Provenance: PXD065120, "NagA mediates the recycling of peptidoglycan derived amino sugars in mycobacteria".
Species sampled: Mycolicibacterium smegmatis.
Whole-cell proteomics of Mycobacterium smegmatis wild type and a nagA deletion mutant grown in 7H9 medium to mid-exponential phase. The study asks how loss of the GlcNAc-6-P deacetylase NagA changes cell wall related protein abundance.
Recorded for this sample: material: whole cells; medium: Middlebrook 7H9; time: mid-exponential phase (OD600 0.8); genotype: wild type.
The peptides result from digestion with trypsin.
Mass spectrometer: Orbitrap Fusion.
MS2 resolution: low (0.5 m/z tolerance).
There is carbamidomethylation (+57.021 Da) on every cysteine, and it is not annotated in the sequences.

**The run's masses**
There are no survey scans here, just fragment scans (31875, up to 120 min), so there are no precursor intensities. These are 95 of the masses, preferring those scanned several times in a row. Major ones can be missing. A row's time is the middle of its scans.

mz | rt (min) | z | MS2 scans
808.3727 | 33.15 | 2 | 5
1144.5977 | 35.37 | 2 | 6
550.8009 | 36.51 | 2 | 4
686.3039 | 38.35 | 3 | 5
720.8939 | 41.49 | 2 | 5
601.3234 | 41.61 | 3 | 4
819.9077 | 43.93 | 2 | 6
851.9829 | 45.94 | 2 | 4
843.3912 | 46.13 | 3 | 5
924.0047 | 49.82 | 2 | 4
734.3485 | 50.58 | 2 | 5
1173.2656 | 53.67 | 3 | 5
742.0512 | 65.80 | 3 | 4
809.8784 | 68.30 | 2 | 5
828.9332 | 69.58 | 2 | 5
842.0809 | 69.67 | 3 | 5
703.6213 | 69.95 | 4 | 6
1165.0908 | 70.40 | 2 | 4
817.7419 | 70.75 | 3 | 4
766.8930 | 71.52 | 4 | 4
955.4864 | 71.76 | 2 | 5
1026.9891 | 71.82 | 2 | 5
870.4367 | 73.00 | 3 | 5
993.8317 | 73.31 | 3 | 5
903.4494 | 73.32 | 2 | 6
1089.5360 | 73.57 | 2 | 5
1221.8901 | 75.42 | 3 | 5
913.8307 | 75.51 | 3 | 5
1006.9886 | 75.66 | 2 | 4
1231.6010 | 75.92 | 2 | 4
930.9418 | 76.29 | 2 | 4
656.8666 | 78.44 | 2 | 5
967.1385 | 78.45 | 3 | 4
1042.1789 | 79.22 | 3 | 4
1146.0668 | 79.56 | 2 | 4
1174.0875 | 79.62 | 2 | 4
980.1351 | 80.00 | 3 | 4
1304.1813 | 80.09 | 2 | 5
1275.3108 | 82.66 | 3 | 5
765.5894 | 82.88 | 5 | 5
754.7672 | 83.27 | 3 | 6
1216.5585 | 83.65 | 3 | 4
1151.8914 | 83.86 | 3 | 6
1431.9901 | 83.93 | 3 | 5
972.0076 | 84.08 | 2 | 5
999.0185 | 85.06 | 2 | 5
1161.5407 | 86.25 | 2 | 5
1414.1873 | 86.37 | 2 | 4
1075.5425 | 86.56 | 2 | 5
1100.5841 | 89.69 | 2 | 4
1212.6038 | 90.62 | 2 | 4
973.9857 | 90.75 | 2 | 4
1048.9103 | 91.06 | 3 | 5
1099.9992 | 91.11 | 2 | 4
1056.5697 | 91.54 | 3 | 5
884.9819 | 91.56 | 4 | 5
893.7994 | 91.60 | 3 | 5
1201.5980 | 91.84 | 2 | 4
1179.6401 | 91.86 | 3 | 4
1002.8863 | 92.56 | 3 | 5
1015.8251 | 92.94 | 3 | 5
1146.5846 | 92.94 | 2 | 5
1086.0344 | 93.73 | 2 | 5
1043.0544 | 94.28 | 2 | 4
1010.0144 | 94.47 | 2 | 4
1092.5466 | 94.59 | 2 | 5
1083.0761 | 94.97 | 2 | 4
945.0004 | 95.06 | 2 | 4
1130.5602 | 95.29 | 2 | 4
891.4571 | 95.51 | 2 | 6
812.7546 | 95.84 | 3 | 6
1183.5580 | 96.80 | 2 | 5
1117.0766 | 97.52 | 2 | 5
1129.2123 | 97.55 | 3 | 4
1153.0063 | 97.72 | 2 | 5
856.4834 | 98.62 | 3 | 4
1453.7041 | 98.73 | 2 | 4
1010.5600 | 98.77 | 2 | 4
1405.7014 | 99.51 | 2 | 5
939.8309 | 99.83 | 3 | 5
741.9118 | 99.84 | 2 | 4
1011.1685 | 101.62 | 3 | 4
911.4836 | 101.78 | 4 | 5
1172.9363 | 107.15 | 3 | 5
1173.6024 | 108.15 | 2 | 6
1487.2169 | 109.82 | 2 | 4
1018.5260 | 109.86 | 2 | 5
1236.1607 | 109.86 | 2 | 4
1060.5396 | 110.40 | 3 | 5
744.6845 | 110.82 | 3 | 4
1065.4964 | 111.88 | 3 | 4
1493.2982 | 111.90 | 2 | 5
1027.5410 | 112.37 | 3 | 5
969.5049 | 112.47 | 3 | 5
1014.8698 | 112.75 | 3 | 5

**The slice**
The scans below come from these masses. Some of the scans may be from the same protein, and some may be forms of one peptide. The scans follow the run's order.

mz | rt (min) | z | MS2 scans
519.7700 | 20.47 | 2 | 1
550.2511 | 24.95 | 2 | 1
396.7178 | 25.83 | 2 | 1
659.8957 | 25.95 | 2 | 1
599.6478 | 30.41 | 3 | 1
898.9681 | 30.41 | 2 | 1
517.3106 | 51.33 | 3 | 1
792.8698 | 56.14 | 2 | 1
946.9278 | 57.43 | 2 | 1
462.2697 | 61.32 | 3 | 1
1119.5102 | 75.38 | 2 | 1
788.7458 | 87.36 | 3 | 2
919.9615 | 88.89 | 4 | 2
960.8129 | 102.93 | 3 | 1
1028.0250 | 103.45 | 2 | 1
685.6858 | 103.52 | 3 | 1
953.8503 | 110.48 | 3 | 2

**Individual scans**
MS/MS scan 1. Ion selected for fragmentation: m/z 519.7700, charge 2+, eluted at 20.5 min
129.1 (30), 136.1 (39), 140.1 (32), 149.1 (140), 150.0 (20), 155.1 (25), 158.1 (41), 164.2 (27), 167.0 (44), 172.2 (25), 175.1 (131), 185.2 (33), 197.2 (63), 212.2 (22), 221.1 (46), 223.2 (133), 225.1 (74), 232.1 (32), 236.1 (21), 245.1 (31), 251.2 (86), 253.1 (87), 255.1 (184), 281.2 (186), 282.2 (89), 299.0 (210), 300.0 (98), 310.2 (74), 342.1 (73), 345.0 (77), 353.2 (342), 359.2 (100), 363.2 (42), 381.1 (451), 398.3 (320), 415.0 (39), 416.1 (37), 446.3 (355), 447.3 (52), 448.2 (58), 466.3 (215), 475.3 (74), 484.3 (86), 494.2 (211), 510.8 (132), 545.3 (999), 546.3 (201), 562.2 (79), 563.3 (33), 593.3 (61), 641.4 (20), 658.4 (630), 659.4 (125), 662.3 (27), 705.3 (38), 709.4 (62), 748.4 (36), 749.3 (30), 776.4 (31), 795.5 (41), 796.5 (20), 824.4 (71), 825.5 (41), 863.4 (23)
Identified fragments: 129.1 b2; 158.1 y1-NH3; 175.1 y1; 255.1 y2-NH3; 342.1 y3-NH3; 353.2 a4; 359.2 y3; 363.2 b4-H2O; 381.1 b4; 398.3 y7++; 446.3 y4; 447.3 y4 isotope; 484.3 y9++; 494.2 b5; 510.8 precursor-H2O++; 545.3 y5; 546.3 y5 isotope; 593.3 b6; 641.4 y6-NH3; 658.4 y6; 659.4 y6 isotope; 662.3 b7-H2O; 795.5 y7; 796.5 y7 isotope
Candidate sequences:
- AGDHIVSSPR - 99%
Protein: O-acetylhomoserine sulfhydrylase (MSMEG_1652, A0QSZ1)

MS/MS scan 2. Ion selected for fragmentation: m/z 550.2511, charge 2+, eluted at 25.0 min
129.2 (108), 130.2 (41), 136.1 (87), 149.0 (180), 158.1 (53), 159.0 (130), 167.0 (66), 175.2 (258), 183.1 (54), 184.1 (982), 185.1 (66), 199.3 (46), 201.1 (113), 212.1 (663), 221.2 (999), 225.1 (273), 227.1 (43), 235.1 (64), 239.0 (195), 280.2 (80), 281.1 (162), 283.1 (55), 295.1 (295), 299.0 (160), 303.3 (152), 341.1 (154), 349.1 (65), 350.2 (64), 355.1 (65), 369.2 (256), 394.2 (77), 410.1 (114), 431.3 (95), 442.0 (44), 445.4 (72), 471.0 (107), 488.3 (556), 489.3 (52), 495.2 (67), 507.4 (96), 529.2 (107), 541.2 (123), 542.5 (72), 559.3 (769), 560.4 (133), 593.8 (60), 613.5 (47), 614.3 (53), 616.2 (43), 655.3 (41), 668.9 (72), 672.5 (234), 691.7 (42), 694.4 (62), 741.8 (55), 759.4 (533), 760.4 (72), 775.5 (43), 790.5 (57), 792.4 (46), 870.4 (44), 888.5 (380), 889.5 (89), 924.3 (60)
Identified fragments: -
Candidate sequences: no reliable match

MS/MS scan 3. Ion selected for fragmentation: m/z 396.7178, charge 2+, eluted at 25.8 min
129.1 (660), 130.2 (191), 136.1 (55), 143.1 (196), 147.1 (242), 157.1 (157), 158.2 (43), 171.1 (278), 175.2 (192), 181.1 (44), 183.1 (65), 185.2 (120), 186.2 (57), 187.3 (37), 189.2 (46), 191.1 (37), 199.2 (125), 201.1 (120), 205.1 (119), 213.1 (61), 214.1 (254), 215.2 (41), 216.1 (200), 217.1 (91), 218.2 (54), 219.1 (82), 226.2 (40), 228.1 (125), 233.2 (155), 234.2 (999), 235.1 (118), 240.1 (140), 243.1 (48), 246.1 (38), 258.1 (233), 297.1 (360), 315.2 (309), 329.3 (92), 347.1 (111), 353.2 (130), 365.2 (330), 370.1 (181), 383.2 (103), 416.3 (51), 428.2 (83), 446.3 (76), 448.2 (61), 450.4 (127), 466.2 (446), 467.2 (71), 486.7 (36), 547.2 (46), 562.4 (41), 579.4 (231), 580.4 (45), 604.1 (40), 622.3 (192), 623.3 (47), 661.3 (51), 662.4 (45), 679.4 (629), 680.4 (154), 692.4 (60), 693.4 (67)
Identified fragments: 129.1 y1-H2O; 143.1 a2; 147.1 y1; 171.1 b2; 216.1 y2-H2O; 228.1 b3; 234.2 y2; 365.2 y3; 428.2 b5; 448.2 y4-H2O; 466.2 y4; 467.2 y4 isotope; 547.2 y5-H2O; 622.3 y6; 623.3 y6 isotope; 661.3 y7-H2O; 679.4 y7; 680.4 y7 isotope
Candidate sequences:
- LGGVTMSK - 99%
Protein: 4-hydroxy-tetrahydrodipicolinate synthase (dapA, I7G0H6)

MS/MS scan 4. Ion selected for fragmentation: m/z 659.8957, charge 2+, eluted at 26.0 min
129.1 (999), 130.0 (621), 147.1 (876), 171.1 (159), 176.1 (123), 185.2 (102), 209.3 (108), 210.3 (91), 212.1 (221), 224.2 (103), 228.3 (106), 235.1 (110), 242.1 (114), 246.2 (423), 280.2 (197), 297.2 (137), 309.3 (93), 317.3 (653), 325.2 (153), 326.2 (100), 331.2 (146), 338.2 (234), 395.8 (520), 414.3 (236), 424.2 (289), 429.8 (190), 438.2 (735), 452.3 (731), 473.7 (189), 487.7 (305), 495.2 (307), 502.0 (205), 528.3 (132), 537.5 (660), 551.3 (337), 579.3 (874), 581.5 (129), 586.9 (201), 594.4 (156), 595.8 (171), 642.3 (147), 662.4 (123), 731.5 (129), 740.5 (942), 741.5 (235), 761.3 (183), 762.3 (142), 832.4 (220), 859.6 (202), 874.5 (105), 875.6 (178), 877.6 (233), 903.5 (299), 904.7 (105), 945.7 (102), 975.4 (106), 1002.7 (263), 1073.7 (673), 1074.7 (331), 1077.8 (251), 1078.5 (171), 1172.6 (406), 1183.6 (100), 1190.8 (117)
Identified fragments: 129.1 y1-H2O; 147.1 y1; 224.2 b2-H2O; 228.3 y2-H2O; 242.1 b2; 246.2 y2; 317.3 y3; 395.8 b7++; 414.3 a4; 424.2 b4-H2O; 452.3 b8++; 502.0 b9++; 537.5 b10++; 551.3 a5; 579.3 b5; 586.9 b11++ or y11-H2O++; 595.8 y11++; 740.5 y7; 741.5 y7 isotope; 875.6 a8; 877.6 y8; 903.5 b8; 904.7 b8 isotope; 1002.7 b9; 1073.7 b10; 1074.7 b10 isotope; 1077.8 y10; 1172.6 b11; 1190.8 y11
Candidate sequences:
- KLAEHPNIVAVK - 99%
Protein: 4-hydroxy-tetrahydrodipicolinate synthase (dapA, I7G0H6)

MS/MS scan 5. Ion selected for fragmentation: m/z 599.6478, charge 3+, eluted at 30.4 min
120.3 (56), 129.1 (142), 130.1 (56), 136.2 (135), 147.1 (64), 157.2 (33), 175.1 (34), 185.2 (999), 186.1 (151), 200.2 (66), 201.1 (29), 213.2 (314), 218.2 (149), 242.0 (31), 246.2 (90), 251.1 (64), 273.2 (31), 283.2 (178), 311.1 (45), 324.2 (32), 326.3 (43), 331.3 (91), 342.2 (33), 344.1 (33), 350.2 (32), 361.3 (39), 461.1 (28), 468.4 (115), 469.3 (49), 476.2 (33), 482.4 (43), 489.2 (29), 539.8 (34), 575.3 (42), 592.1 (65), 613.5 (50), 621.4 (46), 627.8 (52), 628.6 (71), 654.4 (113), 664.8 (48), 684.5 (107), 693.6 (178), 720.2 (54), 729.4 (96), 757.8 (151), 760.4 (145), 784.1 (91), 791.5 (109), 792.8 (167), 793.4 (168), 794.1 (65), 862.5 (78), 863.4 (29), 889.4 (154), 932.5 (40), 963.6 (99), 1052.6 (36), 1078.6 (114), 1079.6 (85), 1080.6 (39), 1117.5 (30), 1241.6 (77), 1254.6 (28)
Identified fragments: 129.1 y1-H2O; 136.2 imm(Y); 147.1 y1; 185.2 a2; 200.2 y2-H2O; 213.2 b2; 218.2 y2; 331.3 y3; 468.4 y4 or b10++; 469.3 b6; 482.4 y9++; 539.8 y10++; 621.4 y11++; 654.4 y6; 664.8 y12++; 684.5 y13-H2O++; 693.6 y13++; 757.8 y15++; 784.1 y16-H2O++; 791.5 y7; 793.4 y16++; 862.5 y8; 863.4 y8 isotope; 963.6 y9; 1078.6 y10; 1079.6 y10 isotope; 1241.6 y11
Candidate sequences:
- VIAGAGSYDTAHSVHLAK - 99%
Protein: 4-hydroxy-tetrahydrodipicolinate synthase (dapA, I7G0H6)

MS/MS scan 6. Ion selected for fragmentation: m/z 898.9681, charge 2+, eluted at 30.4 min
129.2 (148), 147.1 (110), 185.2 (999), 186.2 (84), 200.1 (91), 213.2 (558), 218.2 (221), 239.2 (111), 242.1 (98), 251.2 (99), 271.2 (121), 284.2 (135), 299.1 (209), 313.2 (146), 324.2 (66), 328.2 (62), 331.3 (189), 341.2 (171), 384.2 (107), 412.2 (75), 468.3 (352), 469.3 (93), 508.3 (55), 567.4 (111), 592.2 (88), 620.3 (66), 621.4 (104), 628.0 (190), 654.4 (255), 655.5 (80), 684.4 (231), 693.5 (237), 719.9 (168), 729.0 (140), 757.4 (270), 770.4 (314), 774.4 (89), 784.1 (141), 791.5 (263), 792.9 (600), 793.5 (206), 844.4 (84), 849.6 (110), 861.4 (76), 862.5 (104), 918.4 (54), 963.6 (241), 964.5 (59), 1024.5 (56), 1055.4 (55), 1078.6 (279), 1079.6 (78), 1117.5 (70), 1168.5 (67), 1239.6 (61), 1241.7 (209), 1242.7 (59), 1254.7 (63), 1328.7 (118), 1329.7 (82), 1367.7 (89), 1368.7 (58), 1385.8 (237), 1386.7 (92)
Same neutral mass as scan 5, at another charge and at about the same time. The peaks in common include scan 5's y8, y9, y10, y11, y11++, y13++, y15++ and y16++.
Identified fragments: 129.2 y1-H2O; 147.1 y1; 185.2 a2; 200.1 y2-H2O; 213.2 b2; 218.2 y2; 284.2 b3; 313.2 a4 or y3-H2O; 324.2 b4-NH3; 331.3 y3; 341.2 b4; 412.2 b5; 468.3 y4; 469.3 b6; 567.4 y5; 621.4 y11++; 654.4 y6; 655.5 y6 isotope; 684.4 y13-H2O++; 693.5 y13++; 719.9 y14-H2O++; 729.0 y14++; 757.4 y15++; 774.4 y7-NH3; 791.5 y7; 792.9 y16++; 849.6 y17++; 862.5 y8; 918.4 b10-NH3; 963.6 y9; 964.5 y9 isotope; 1078.6 y10; 1079.6 y10 isotope; 1241.7 y11; 1242.7 y11 isotope; 1328.7 y12; 1329.7 b14; 1367.7 y13-H2O; 1385.8 y13; 1386.7 y13 isotope
Candidate sequences:
- VIAGAGSYDTAHSVHLAK - 99%
Protein: 4-hydroxy-tetrahydrodipicolinate synthase (dapA, I7G0H6)

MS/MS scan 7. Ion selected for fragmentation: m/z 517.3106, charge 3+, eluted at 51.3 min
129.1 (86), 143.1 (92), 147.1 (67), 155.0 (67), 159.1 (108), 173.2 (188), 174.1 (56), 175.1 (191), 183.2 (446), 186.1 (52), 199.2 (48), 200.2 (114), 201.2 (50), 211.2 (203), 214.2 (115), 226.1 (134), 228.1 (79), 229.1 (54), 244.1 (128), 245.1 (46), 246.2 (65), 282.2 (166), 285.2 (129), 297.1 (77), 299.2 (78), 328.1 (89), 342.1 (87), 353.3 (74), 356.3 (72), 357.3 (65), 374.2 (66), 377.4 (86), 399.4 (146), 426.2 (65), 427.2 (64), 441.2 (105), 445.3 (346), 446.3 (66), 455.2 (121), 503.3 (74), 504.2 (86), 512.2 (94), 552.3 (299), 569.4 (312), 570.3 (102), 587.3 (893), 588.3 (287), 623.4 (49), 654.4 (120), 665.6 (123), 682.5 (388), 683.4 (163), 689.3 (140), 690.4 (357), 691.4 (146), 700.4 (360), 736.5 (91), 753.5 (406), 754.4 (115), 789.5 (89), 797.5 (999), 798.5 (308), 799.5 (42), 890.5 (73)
Identified fragments: 175.1 y1; 214.2 a2; 246.2 y2; 285.2 b5++; 374.2 y3; 377.4 b7++; 399.4 y8++; 445.3 y4; 446.3 y4 isotope; 455.2 b4; 552.3 b5-NH3; 569.4 b5; 587.3 y6; 588.3 y6 isotope; 654.4 a6; 682.5 b6; 683.4 b6 isotope; 700.4 y7; 736.5 b7-NH3; 753.5 b7; 754.4 b7 isotope; 797.5 y8; 798.5 y8 isotope
Candidate sequences:
- KINVNLAPLAAAQAR - 99%
Protein: 4-hydroxy-tetrahydrodipicolinate synthase (dapA, I7G0H6)

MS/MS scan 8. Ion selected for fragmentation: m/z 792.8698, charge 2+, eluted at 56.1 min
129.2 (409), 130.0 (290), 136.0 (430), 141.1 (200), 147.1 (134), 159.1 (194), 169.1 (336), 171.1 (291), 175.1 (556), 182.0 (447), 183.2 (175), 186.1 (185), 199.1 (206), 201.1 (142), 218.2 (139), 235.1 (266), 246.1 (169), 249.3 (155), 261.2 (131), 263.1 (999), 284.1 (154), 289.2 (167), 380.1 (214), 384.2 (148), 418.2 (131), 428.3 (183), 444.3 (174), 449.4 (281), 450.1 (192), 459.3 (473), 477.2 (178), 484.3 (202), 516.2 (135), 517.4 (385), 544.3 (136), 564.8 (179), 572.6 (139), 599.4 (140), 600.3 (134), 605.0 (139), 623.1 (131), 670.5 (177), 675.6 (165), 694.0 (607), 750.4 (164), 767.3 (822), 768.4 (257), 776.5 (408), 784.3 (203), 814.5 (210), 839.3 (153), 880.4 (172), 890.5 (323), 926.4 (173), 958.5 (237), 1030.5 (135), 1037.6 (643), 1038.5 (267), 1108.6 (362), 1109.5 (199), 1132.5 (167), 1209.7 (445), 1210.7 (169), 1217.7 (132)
Identified fragments: 175.1 y1; 235.1 a2; 246.1 y2 or b2-NH3; 263.1 b2; 418.2 y4; 449.4 a4; 459.3 b4-H2O; 477.2 b4; 517.4 y5; 776.5 y8; 890.5 y9; 1037.6 y10; 1038.5 y10 isotope; 1108.6 y11; 1109.5 y11 isotope; 1209.7 y12; 1210.7 y12 isotope
Candidate sequences:
- DM[+15.9949]LTAFNSGDVATAR - 99%
Protein: 4-hydroxy-tetrahydrodipicolinate synthase (dapA, I7G0H6)

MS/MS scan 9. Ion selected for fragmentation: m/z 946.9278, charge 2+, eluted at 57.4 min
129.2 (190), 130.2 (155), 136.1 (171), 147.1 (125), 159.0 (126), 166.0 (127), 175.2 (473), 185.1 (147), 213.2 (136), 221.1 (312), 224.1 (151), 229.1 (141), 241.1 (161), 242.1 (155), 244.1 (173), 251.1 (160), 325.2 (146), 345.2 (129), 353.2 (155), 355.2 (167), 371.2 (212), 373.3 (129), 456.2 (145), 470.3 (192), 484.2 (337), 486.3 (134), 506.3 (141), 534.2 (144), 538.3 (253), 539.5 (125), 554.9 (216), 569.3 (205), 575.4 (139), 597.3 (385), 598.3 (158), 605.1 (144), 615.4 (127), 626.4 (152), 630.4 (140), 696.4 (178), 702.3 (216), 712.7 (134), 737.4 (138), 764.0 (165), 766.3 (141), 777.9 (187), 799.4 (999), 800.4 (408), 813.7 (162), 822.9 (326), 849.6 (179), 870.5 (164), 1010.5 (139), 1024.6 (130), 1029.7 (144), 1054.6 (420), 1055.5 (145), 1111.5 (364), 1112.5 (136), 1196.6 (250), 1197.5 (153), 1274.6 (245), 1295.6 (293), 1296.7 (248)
Identified fragments: 136.1 imm(Y); 175.2 y1; 221.1 a2; 702.3 y6 or y13++; 799.4 y7; 800.4 y7 isotope; 822.9 y16++; 870.5 y8; 1054.6 y10; 1055.5 y10 isotope; 1111.5 y11; 1112.5 y11 isotope; 1274.6 y12
Candidate sequences:
- TFPGSEYGPSAPPPSMDR - 99%
Protein: Conserved membrane protein (MSMEI_6246, I7GAS2)

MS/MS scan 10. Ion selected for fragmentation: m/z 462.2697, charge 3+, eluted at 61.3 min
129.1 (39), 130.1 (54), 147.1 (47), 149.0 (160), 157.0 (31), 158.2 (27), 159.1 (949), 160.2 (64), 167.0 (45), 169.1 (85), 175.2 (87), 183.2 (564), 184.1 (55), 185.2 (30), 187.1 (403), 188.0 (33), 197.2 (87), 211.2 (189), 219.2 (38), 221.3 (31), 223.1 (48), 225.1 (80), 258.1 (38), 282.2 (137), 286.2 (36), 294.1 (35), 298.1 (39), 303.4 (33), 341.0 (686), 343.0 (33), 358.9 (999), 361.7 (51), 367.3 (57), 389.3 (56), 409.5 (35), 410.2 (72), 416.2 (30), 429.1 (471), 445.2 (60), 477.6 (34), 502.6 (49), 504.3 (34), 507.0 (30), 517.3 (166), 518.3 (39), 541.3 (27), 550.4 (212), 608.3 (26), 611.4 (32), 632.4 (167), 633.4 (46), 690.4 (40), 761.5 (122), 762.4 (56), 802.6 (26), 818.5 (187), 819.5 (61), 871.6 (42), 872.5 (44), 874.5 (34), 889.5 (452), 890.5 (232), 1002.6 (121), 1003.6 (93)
Identified fragments: 129.1 y1-H2O; 130.1 y1-NH3; 147.1 y1; 159.1 imm(W); 169.1 b2-H2O; 187.1 b2; 416.2 y3; 445.2 y7++; 517.3 y4; 518.3 y4 isotope; 550.4 y9++; 632.4 y5; 633.4 y5 isotope; 818.5 y6; 819.5 y6 isotope; 872.5 y7-NH3; 889.5 y7; 890.5 y7 isotope; 1002.6 y8; 1003.6 y8 isotope
Candidate sequences:
- SVVPIAWDTLRK - 99%
Protein: 4-hydroxy-tetrahydrodipicolinate synthase (dapA, I7G0H6)

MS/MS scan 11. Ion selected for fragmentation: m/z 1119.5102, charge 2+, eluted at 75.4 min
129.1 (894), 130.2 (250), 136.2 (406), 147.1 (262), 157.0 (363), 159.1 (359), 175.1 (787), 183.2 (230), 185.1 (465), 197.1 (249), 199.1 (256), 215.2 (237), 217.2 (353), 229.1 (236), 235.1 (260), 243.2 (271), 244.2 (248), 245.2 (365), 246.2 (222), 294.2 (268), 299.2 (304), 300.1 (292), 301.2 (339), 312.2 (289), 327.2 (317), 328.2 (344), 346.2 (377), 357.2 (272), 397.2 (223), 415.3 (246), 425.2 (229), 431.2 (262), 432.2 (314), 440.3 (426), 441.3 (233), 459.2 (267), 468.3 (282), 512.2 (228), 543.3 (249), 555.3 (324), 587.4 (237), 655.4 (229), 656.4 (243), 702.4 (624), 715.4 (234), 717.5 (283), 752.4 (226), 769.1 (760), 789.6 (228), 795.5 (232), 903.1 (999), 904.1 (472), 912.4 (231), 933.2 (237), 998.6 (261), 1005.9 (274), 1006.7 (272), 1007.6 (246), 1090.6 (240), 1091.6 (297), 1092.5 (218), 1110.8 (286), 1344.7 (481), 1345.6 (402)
Identified fragments: 136.2 imm(Y); 157.0 y1-H2O; 175.1 y1; 217.2 a2; 245.2 b2; 328.2 b3-H2O; 346.2 b3; 431.2 a4; 459.2 b4; 587.4 b5; 702.4 b6; 752.4 y6; 769.1 y13++; 912.4 y7; 1110.8 precursor-H2O++
Candidate sequences:
- FPTLQDPPSDDICYATQNR - 90%
Protein: 4-hydroxy-3-methylbut-2-enyl diphosphate reductase (ispH1, I7GDQ8)

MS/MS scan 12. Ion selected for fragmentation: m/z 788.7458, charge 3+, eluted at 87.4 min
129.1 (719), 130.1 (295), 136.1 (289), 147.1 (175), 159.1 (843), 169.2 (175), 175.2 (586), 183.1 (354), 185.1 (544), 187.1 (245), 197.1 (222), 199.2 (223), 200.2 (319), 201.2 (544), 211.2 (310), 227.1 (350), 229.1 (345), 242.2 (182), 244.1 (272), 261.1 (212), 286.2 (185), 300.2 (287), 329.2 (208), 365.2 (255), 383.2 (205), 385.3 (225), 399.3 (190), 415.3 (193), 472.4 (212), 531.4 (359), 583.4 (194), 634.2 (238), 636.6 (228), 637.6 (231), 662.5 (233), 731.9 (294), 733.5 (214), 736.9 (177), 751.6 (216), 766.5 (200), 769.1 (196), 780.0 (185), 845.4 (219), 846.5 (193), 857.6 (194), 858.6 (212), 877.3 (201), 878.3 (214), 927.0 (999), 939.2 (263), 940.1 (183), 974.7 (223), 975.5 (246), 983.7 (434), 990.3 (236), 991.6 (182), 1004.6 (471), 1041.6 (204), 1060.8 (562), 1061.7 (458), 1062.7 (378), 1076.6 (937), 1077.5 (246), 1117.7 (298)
Identified fragments: 159.1 imm(W); 175.2 y1; 185.1 a2; 399.3 b3; 531.4 y4; 736.9 b13++; 769.1 y13++; 927.0 y16++; 983.7 y17++; 1076.6 y18++
Candidate sequences:
- VIWLSQTTLSVDETMETVRR - 90%
Protein: 4-hydroxy-3-methylbut-2-enyl diphosphate reductase (ispH1, I7GDQ8)

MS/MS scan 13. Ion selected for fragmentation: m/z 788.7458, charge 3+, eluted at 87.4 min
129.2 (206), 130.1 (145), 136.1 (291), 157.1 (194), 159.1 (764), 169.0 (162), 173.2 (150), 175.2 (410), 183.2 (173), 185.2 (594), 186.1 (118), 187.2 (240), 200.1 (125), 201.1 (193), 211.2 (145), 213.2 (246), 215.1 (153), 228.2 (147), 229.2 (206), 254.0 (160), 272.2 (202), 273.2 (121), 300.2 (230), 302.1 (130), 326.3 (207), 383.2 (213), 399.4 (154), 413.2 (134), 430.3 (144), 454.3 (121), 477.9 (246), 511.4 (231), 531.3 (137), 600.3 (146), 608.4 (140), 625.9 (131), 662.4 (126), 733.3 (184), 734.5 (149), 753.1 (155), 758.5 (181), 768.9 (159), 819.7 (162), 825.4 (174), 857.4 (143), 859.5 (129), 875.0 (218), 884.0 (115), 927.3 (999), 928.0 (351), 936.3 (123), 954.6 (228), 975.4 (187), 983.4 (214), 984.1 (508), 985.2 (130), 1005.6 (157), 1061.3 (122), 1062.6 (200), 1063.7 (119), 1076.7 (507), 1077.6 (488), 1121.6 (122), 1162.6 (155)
The same precursor as scan 12 and at about the same time. Shared peaks include that scan's b3, y1, y4, y13++, y16++, y17++ and y18++.
Identified fragments: 159.1 imm(W); 175.2 y1; 185.2 a2; 213.2 b2; 399.4 b3; 430.3 y3; 511.4 y8++; 531.3 y4; 768.9 y13++; 819.7 y14++; 927.3 y16++; 983.4 y17++; 1076.7 y18++
Candidate sequences:
- VIWLSQTTLSVDETMETVRR - 90%
Protein: 4-hydroxy-3-methylbut-2-enyl diphosphate reductase (ispH1, I7GDQ8)

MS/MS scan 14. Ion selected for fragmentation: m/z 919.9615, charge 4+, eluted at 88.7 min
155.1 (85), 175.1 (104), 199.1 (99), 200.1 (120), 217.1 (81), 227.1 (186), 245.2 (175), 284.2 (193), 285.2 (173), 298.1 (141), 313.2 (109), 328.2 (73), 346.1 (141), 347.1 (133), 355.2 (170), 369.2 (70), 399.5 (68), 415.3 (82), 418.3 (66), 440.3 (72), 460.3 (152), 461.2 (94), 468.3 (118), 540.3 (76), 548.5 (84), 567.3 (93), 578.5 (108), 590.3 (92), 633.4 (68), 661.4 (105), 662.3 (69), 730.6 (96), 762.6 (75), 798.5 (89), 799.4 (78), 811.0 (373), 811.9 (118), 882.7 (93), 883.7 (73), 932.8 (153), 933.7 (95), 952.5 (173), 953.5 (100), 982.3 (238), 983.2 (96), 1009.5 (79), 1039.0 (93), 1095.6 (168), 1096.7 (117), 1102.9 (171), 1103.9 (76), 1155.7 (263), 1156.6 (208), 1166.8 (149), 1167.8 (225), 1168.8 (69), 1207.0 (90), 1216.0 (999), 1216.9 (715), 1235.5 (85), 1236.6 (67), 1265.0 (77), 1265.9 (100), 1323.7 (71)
Identified fragments: 175.1 y1; 200.1 b3; 313.2 b4; 460.3 b5; 548.5 y10++; 633.4 y12++; 661.4 y6; 730.6 y14++; 798.5 y7; 811.0 y24+++; 932.8 y18++; 982.3 y19++; 1039.0 y20++; 1095.6 y10; 1096.7 y10 isotope; 1102.9 y22++; 1166.8 y11; 1207.0 b24++ or y24-H2O++; 1216.0 y24++; 1265.0 y25++
Candidate sequences:
- AGAIFVDETDEVPEGAIVVFSAHGVAPTVHQSAAER - 99%
Protein: 4-hydroxy-3-methylbut-2-enyl diphosphate reductase (ispH1, I7GDQ8)

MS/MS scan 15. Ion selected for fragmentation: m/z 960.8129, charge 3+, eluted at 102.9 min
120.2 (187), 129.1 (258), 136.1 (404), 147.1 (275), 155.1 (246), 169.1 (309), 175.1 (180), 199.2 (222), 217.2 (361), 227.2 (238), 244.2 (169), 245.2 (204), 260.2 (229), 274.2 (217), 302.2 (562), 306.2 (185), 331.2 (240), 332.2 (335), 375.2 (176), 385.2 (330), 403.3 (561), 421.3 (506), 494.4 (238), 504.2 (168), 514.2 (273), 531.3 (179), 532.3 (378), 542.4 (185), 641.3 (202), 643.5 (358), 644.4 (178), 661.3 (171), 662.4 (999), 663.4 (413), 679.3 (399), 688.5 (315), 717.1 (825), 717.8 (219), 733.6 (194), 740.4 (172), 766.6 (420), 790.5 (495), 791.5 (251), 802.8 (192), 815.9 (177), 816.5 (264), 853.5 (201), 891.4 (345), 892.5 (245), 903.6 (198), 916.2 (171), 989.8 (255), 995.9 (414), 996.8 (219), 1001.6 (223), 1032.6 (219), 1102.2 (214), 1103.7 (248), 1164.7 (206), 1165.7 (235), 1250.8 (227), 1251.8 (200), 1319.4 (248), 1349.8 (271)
Identified fragments: 129.1 y1-H2O; 136.1 imm(Y); 147.1 y1; 217.2 a2; 227.2 b2-H2O; 245.2 b2; 260.2 y2; 274.2 a3; 302.2 b3; 331.2 y3; 332.2 y6++; 421.3 a4; 494.4 y4; 532.3 b5-H2O; 661.3 b6-H2O; 662.4 y6; 663.4 y6 isotope; 679.3 b6; 688.5 b12++; 717.1 b13++; 733.6 y7; 766.6 b14++; 790.5 y8; 791.5 y8 isotope; 815.9 b15++; 891.4 b8; 892.5 b8 isotope; 903.6 y9 or y17++; 989.8 b18++; 995.9 y19++; 1032.6 y10; 1103.7 y11; 1250.8 y12; 1251.8 y12 isotope; 1349.8 y13
Candidate sequences:
- FPGFTEPDPSYHGVVFAELGAPAYALK - 98%
Protein: O-acetylhomoserine sulfhydrylase (MSMEG_1652, A0QSZ1)

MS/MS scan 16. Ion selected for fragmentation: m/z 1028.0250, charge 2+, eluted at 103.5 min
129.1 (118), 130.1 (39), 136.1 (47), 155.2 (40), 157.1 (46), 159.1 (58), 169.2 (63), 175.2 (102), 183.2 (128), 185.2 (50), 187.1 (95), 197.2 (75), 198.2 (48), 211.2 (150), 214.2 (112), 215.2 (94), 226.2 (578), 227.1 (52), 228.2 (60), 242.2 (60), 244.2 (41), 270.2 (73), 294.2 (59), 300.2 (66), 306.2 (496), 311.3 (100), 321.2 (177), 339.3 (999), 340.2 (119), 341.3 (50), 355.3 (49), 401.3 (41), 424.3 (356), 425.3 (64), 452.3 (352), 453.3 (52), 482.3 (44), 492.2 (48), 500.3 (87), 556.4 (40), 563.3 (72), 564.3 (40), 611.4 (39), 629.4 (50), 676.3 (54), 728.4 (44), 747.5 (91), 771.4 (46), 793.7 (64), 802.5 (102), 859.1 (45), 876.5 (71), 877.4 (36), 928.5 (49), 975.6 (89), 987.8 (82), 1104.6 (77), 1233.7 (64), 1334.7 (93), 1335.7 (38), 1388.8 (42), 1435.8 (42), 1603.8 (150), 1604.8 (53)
Identified fragments: 157.1 y1-H2O; 175.2 y1; 183.2 a2; 211.2 b2; 306.2 y2; 311.3 a3; 321.2 b3-H2O; 339.3 b3; 424.3 a4; 452.3 b4; 453.3 b4 isotope; 492.2 y4; 563.3 y5; 676.3 y6; 747.5 y7; 802.5 y15++; 859.1 y16++; 876.5 y8; 877.4 y8 isotope; 975.6 y9; 1104.6 y10; 1233.7 y11; 1334.7 y12; 1335.7 y12 isotope; 1435.8 y13; 1603.8 y15; 1604.8 y15 isotope
Candidate sequences:
- LPQIPATTEEVEALAADMR - 99%
Protein: 4-hydroxy-tetrahydrodipicolinate synthase (dapA, I7G0H6)

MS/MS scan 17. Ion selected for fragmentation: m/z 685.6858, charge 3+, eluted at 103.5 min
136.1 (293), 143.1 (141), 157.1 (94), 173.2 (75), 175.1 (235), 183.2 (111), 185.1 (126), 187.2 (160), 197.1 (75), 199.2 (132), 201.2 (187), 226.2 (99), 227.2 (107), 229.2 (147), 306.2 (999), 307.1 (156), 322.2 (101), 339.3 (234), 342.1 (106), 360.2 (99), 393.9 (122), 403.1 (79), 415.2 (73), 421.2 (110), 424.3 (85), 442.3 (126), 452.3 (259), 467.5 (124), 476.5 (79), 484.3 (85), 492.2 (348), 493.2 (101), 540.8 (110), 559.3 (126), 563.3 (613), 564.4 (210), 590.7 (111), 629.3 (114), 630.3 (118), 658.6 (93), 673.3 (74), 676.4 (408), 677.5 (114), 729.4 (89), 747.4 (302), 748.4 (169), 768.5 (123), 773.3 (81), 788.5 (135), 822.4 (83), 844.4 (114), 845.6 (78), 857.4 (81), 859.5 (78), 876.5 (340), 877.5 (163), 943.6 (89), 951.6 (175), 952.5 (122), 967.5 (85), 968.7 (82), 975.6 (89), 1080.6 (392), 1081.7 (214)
The same neutral mass as scan 16, at another charge and at about the same time. Recurring here: that scan's y1, y2, y4, y5, y6, y7, y8 and y9.
Identified fragments: 175.1 y1; 306.2 y2; 339.3 b3; 421.2 y3; 424.3 a4; 452.3 b4; 467.5 b9-H2O++; 476.5 b9++; 492.2 y4; 493.2 y4 isotope; 540.8 b10++; 563.3 y5; 564.4 y5 isotope; 590.7 b11++; 676.4 y6; 677.5 y6 isotope; 729.4 y7-H2O; 747.4 y7; 748.4 y7 isotope; 876.5 y8; 877.5 y8 isotope; 951.6 b9; 952.5 b9 isotope; 975.6 y9; 1080.6 b10; 1081.7 b10 isotope
Candidate sequences:
- LPQIPATTEEVEALAADMR - 99%
Protein: 4-hydroxy-tetrahydrodipicolinate synthase (dapA, I7G0H6)

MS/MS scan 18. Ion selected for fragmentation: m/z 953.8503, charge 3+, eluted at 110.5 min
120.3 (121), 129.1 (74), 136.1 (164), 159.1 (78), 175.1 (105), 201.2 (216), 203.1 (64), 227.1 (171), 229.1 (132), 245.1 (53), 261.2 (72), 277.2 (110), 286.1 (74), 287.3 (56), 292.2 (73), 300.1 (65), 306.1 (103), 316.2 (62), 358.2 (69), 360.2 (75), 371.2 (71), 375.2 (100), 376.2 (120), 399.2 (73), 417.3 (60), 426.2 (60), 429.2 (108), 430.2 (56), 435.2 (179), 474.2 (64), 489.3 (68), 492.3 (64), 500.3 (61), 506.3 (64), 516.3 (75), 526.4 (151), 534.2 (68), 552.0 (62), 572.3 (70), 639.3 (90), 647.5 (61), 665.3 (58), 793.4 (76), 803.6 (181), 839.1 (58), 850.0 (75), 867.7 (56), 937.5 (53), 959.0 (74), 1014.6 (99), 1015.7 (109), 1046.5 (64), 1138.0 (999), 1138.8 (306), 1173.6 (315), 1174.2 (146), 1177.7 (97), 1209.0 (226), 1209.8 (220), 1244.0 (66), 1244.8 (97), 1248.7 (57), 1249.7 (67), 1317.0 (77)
Identified fragments: 120.3 imm(F); 175.1 y1; 201.2 a2; 229.1 b2; 426.2 b5-H2O; 552.0 y9++; 639.3 y17+++; 665.3 b8-H2O; 1015.7 y18++; 1138.0 y20++; 1173.6 y21++; 1209.0 y22++
Candidate sequences:
- DLGSAAAPFNAFLIAQGLETLSLRVER - 90%
Protein: O-acetylhomoserine sulfhydrylase (MSMEG_1652, A0QSZ1)

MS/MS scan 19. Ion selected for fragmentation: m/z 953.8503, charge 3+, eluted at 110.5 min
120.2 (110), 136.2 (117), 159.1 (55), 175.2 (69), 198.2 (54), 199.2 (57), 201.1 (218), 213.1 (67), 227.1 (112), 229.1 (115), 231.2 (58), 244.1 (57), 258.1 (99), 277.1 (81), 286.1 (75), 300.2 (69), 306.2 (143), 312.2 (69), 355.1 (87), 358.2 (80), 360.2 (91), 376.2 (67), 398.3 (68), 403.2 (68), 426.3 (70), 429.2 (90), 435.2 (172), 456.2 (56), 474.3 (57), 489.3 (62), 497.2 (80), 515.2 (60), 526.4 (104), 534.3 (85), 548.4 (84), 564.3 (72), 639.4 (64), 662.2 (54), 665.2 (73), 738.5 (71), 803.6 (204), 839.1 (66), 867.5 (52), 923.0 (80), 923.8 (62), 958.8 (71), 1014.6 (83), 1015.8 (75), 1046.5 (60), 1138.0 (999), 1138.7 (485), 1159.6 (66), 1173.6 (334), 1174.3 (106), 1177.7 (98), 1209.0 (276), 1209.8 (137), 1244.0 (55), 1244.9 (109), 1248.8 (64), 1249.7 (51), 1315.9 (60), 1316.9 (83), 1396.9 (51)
The same precursor as scan 18 and at about the same time. Recurring here: scan 18's b2, y1, y20++, y21++ and y22++.
Identified fragments: 120.2 imm(F); 175.2 y1; 201.1 a2; 229.1 b2; 258.1 a3 or b6++; 355.1 b4-H2O; 403.2 y3; 426.3 b5-H2O; 497.2 b6-H2O; 515.2 b6; 665.2 b8-H2O; 923.0 y16++; 958.8 y17++; 1138.0 y20++; 1173.6 y21++; 1209.0 y22++; 1244.0 y23++
Candidate sequences:
- DLGSAAAPFNAFLIAQGLETLSLRVER - 90%
Protein: O-acetylhomoserine sulfhydrylase (MSMEG_1652, A0QSZ1)

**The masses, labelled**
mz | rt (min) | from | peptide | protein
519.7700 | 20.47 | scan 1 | AGDHIVSSPR | O-acetylhomoserine sulfhydrylase (A0QSZ1)
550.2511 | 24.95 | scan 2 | no label | -
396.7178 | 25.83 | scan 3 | LGGVTMSK | dapA
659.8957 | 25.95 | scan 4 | KLAEHPNIVAVK | dapA
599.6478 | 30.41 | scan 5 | VIAGAGSYDTAHSVHLAK | dapA
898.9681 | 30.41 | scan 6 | VIAGAGSYDTAHSVHLAK | dapA
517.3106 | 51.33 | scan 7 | KINVNLAPLAAAQAR | dapA
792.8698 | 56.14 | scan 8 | DM[+15.9949]LTAFNSGDVATAR | dapA
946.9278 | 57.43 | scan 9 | TFPGSEYGPSAPPPSMDR | Conserved membrane protein (I7GAS2)
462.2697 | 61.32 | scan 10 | SVVPIAWDTLRK | dapA
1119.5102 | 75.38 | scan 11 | FPTLQDPPSDDICYATQNR | ispH1
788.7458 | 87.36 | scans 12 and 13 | VIWLSQTTLSVDETMETVRR | ispH1
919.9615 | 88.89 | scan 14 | AGAIFVDETDEVPEGAIVVFSAHGVAPTVHQSAAER | ispH1
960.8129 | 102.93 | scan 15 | FPGFTEPDPSYHGVVFAELGAPAYALK | O-acetylhomoserine sulfhydrylase (A0QSZ1)
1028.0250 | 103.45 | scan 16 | LPQIPATTEEVEALAADMR | dapA
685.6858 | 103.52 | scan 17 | LPQIPATTEEVEALAADMR | dapA
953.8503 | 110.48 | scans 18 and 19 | DLGSAAAPFNAFLIAQGLETLSLRVER | O-acetylhomoserine sulfhydrylase (A0QSZ1)

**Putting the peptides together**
- Scans 1, 15, 18 and 19: 3 peptides of O-acetylhomoserine sulfhydrylase (MSMEG_1652, A0QSZ1). These scans cover residues 105-114, 240-266 and 274-300 of its 443 residues.
- Scans 3, 4, 5, 6, 7, 8, 10, 16 and 17: 7 peptides of 4-hydroxy-tetrahydrodipicolinate synthase (dapA, I7G0H6). These scans cover residues 83-100, 149-171, 224-261 and 276-294 of its 300 residues.
- Scans 11, 12, 13 and 14: 3 peptides of 4-hydroxy-3-methylbut-2-enyl diphosphate reductase (ispH1, I7GDQ8). These scans cover residues 78-113, 184-203 and 208-226 of its 337 residues.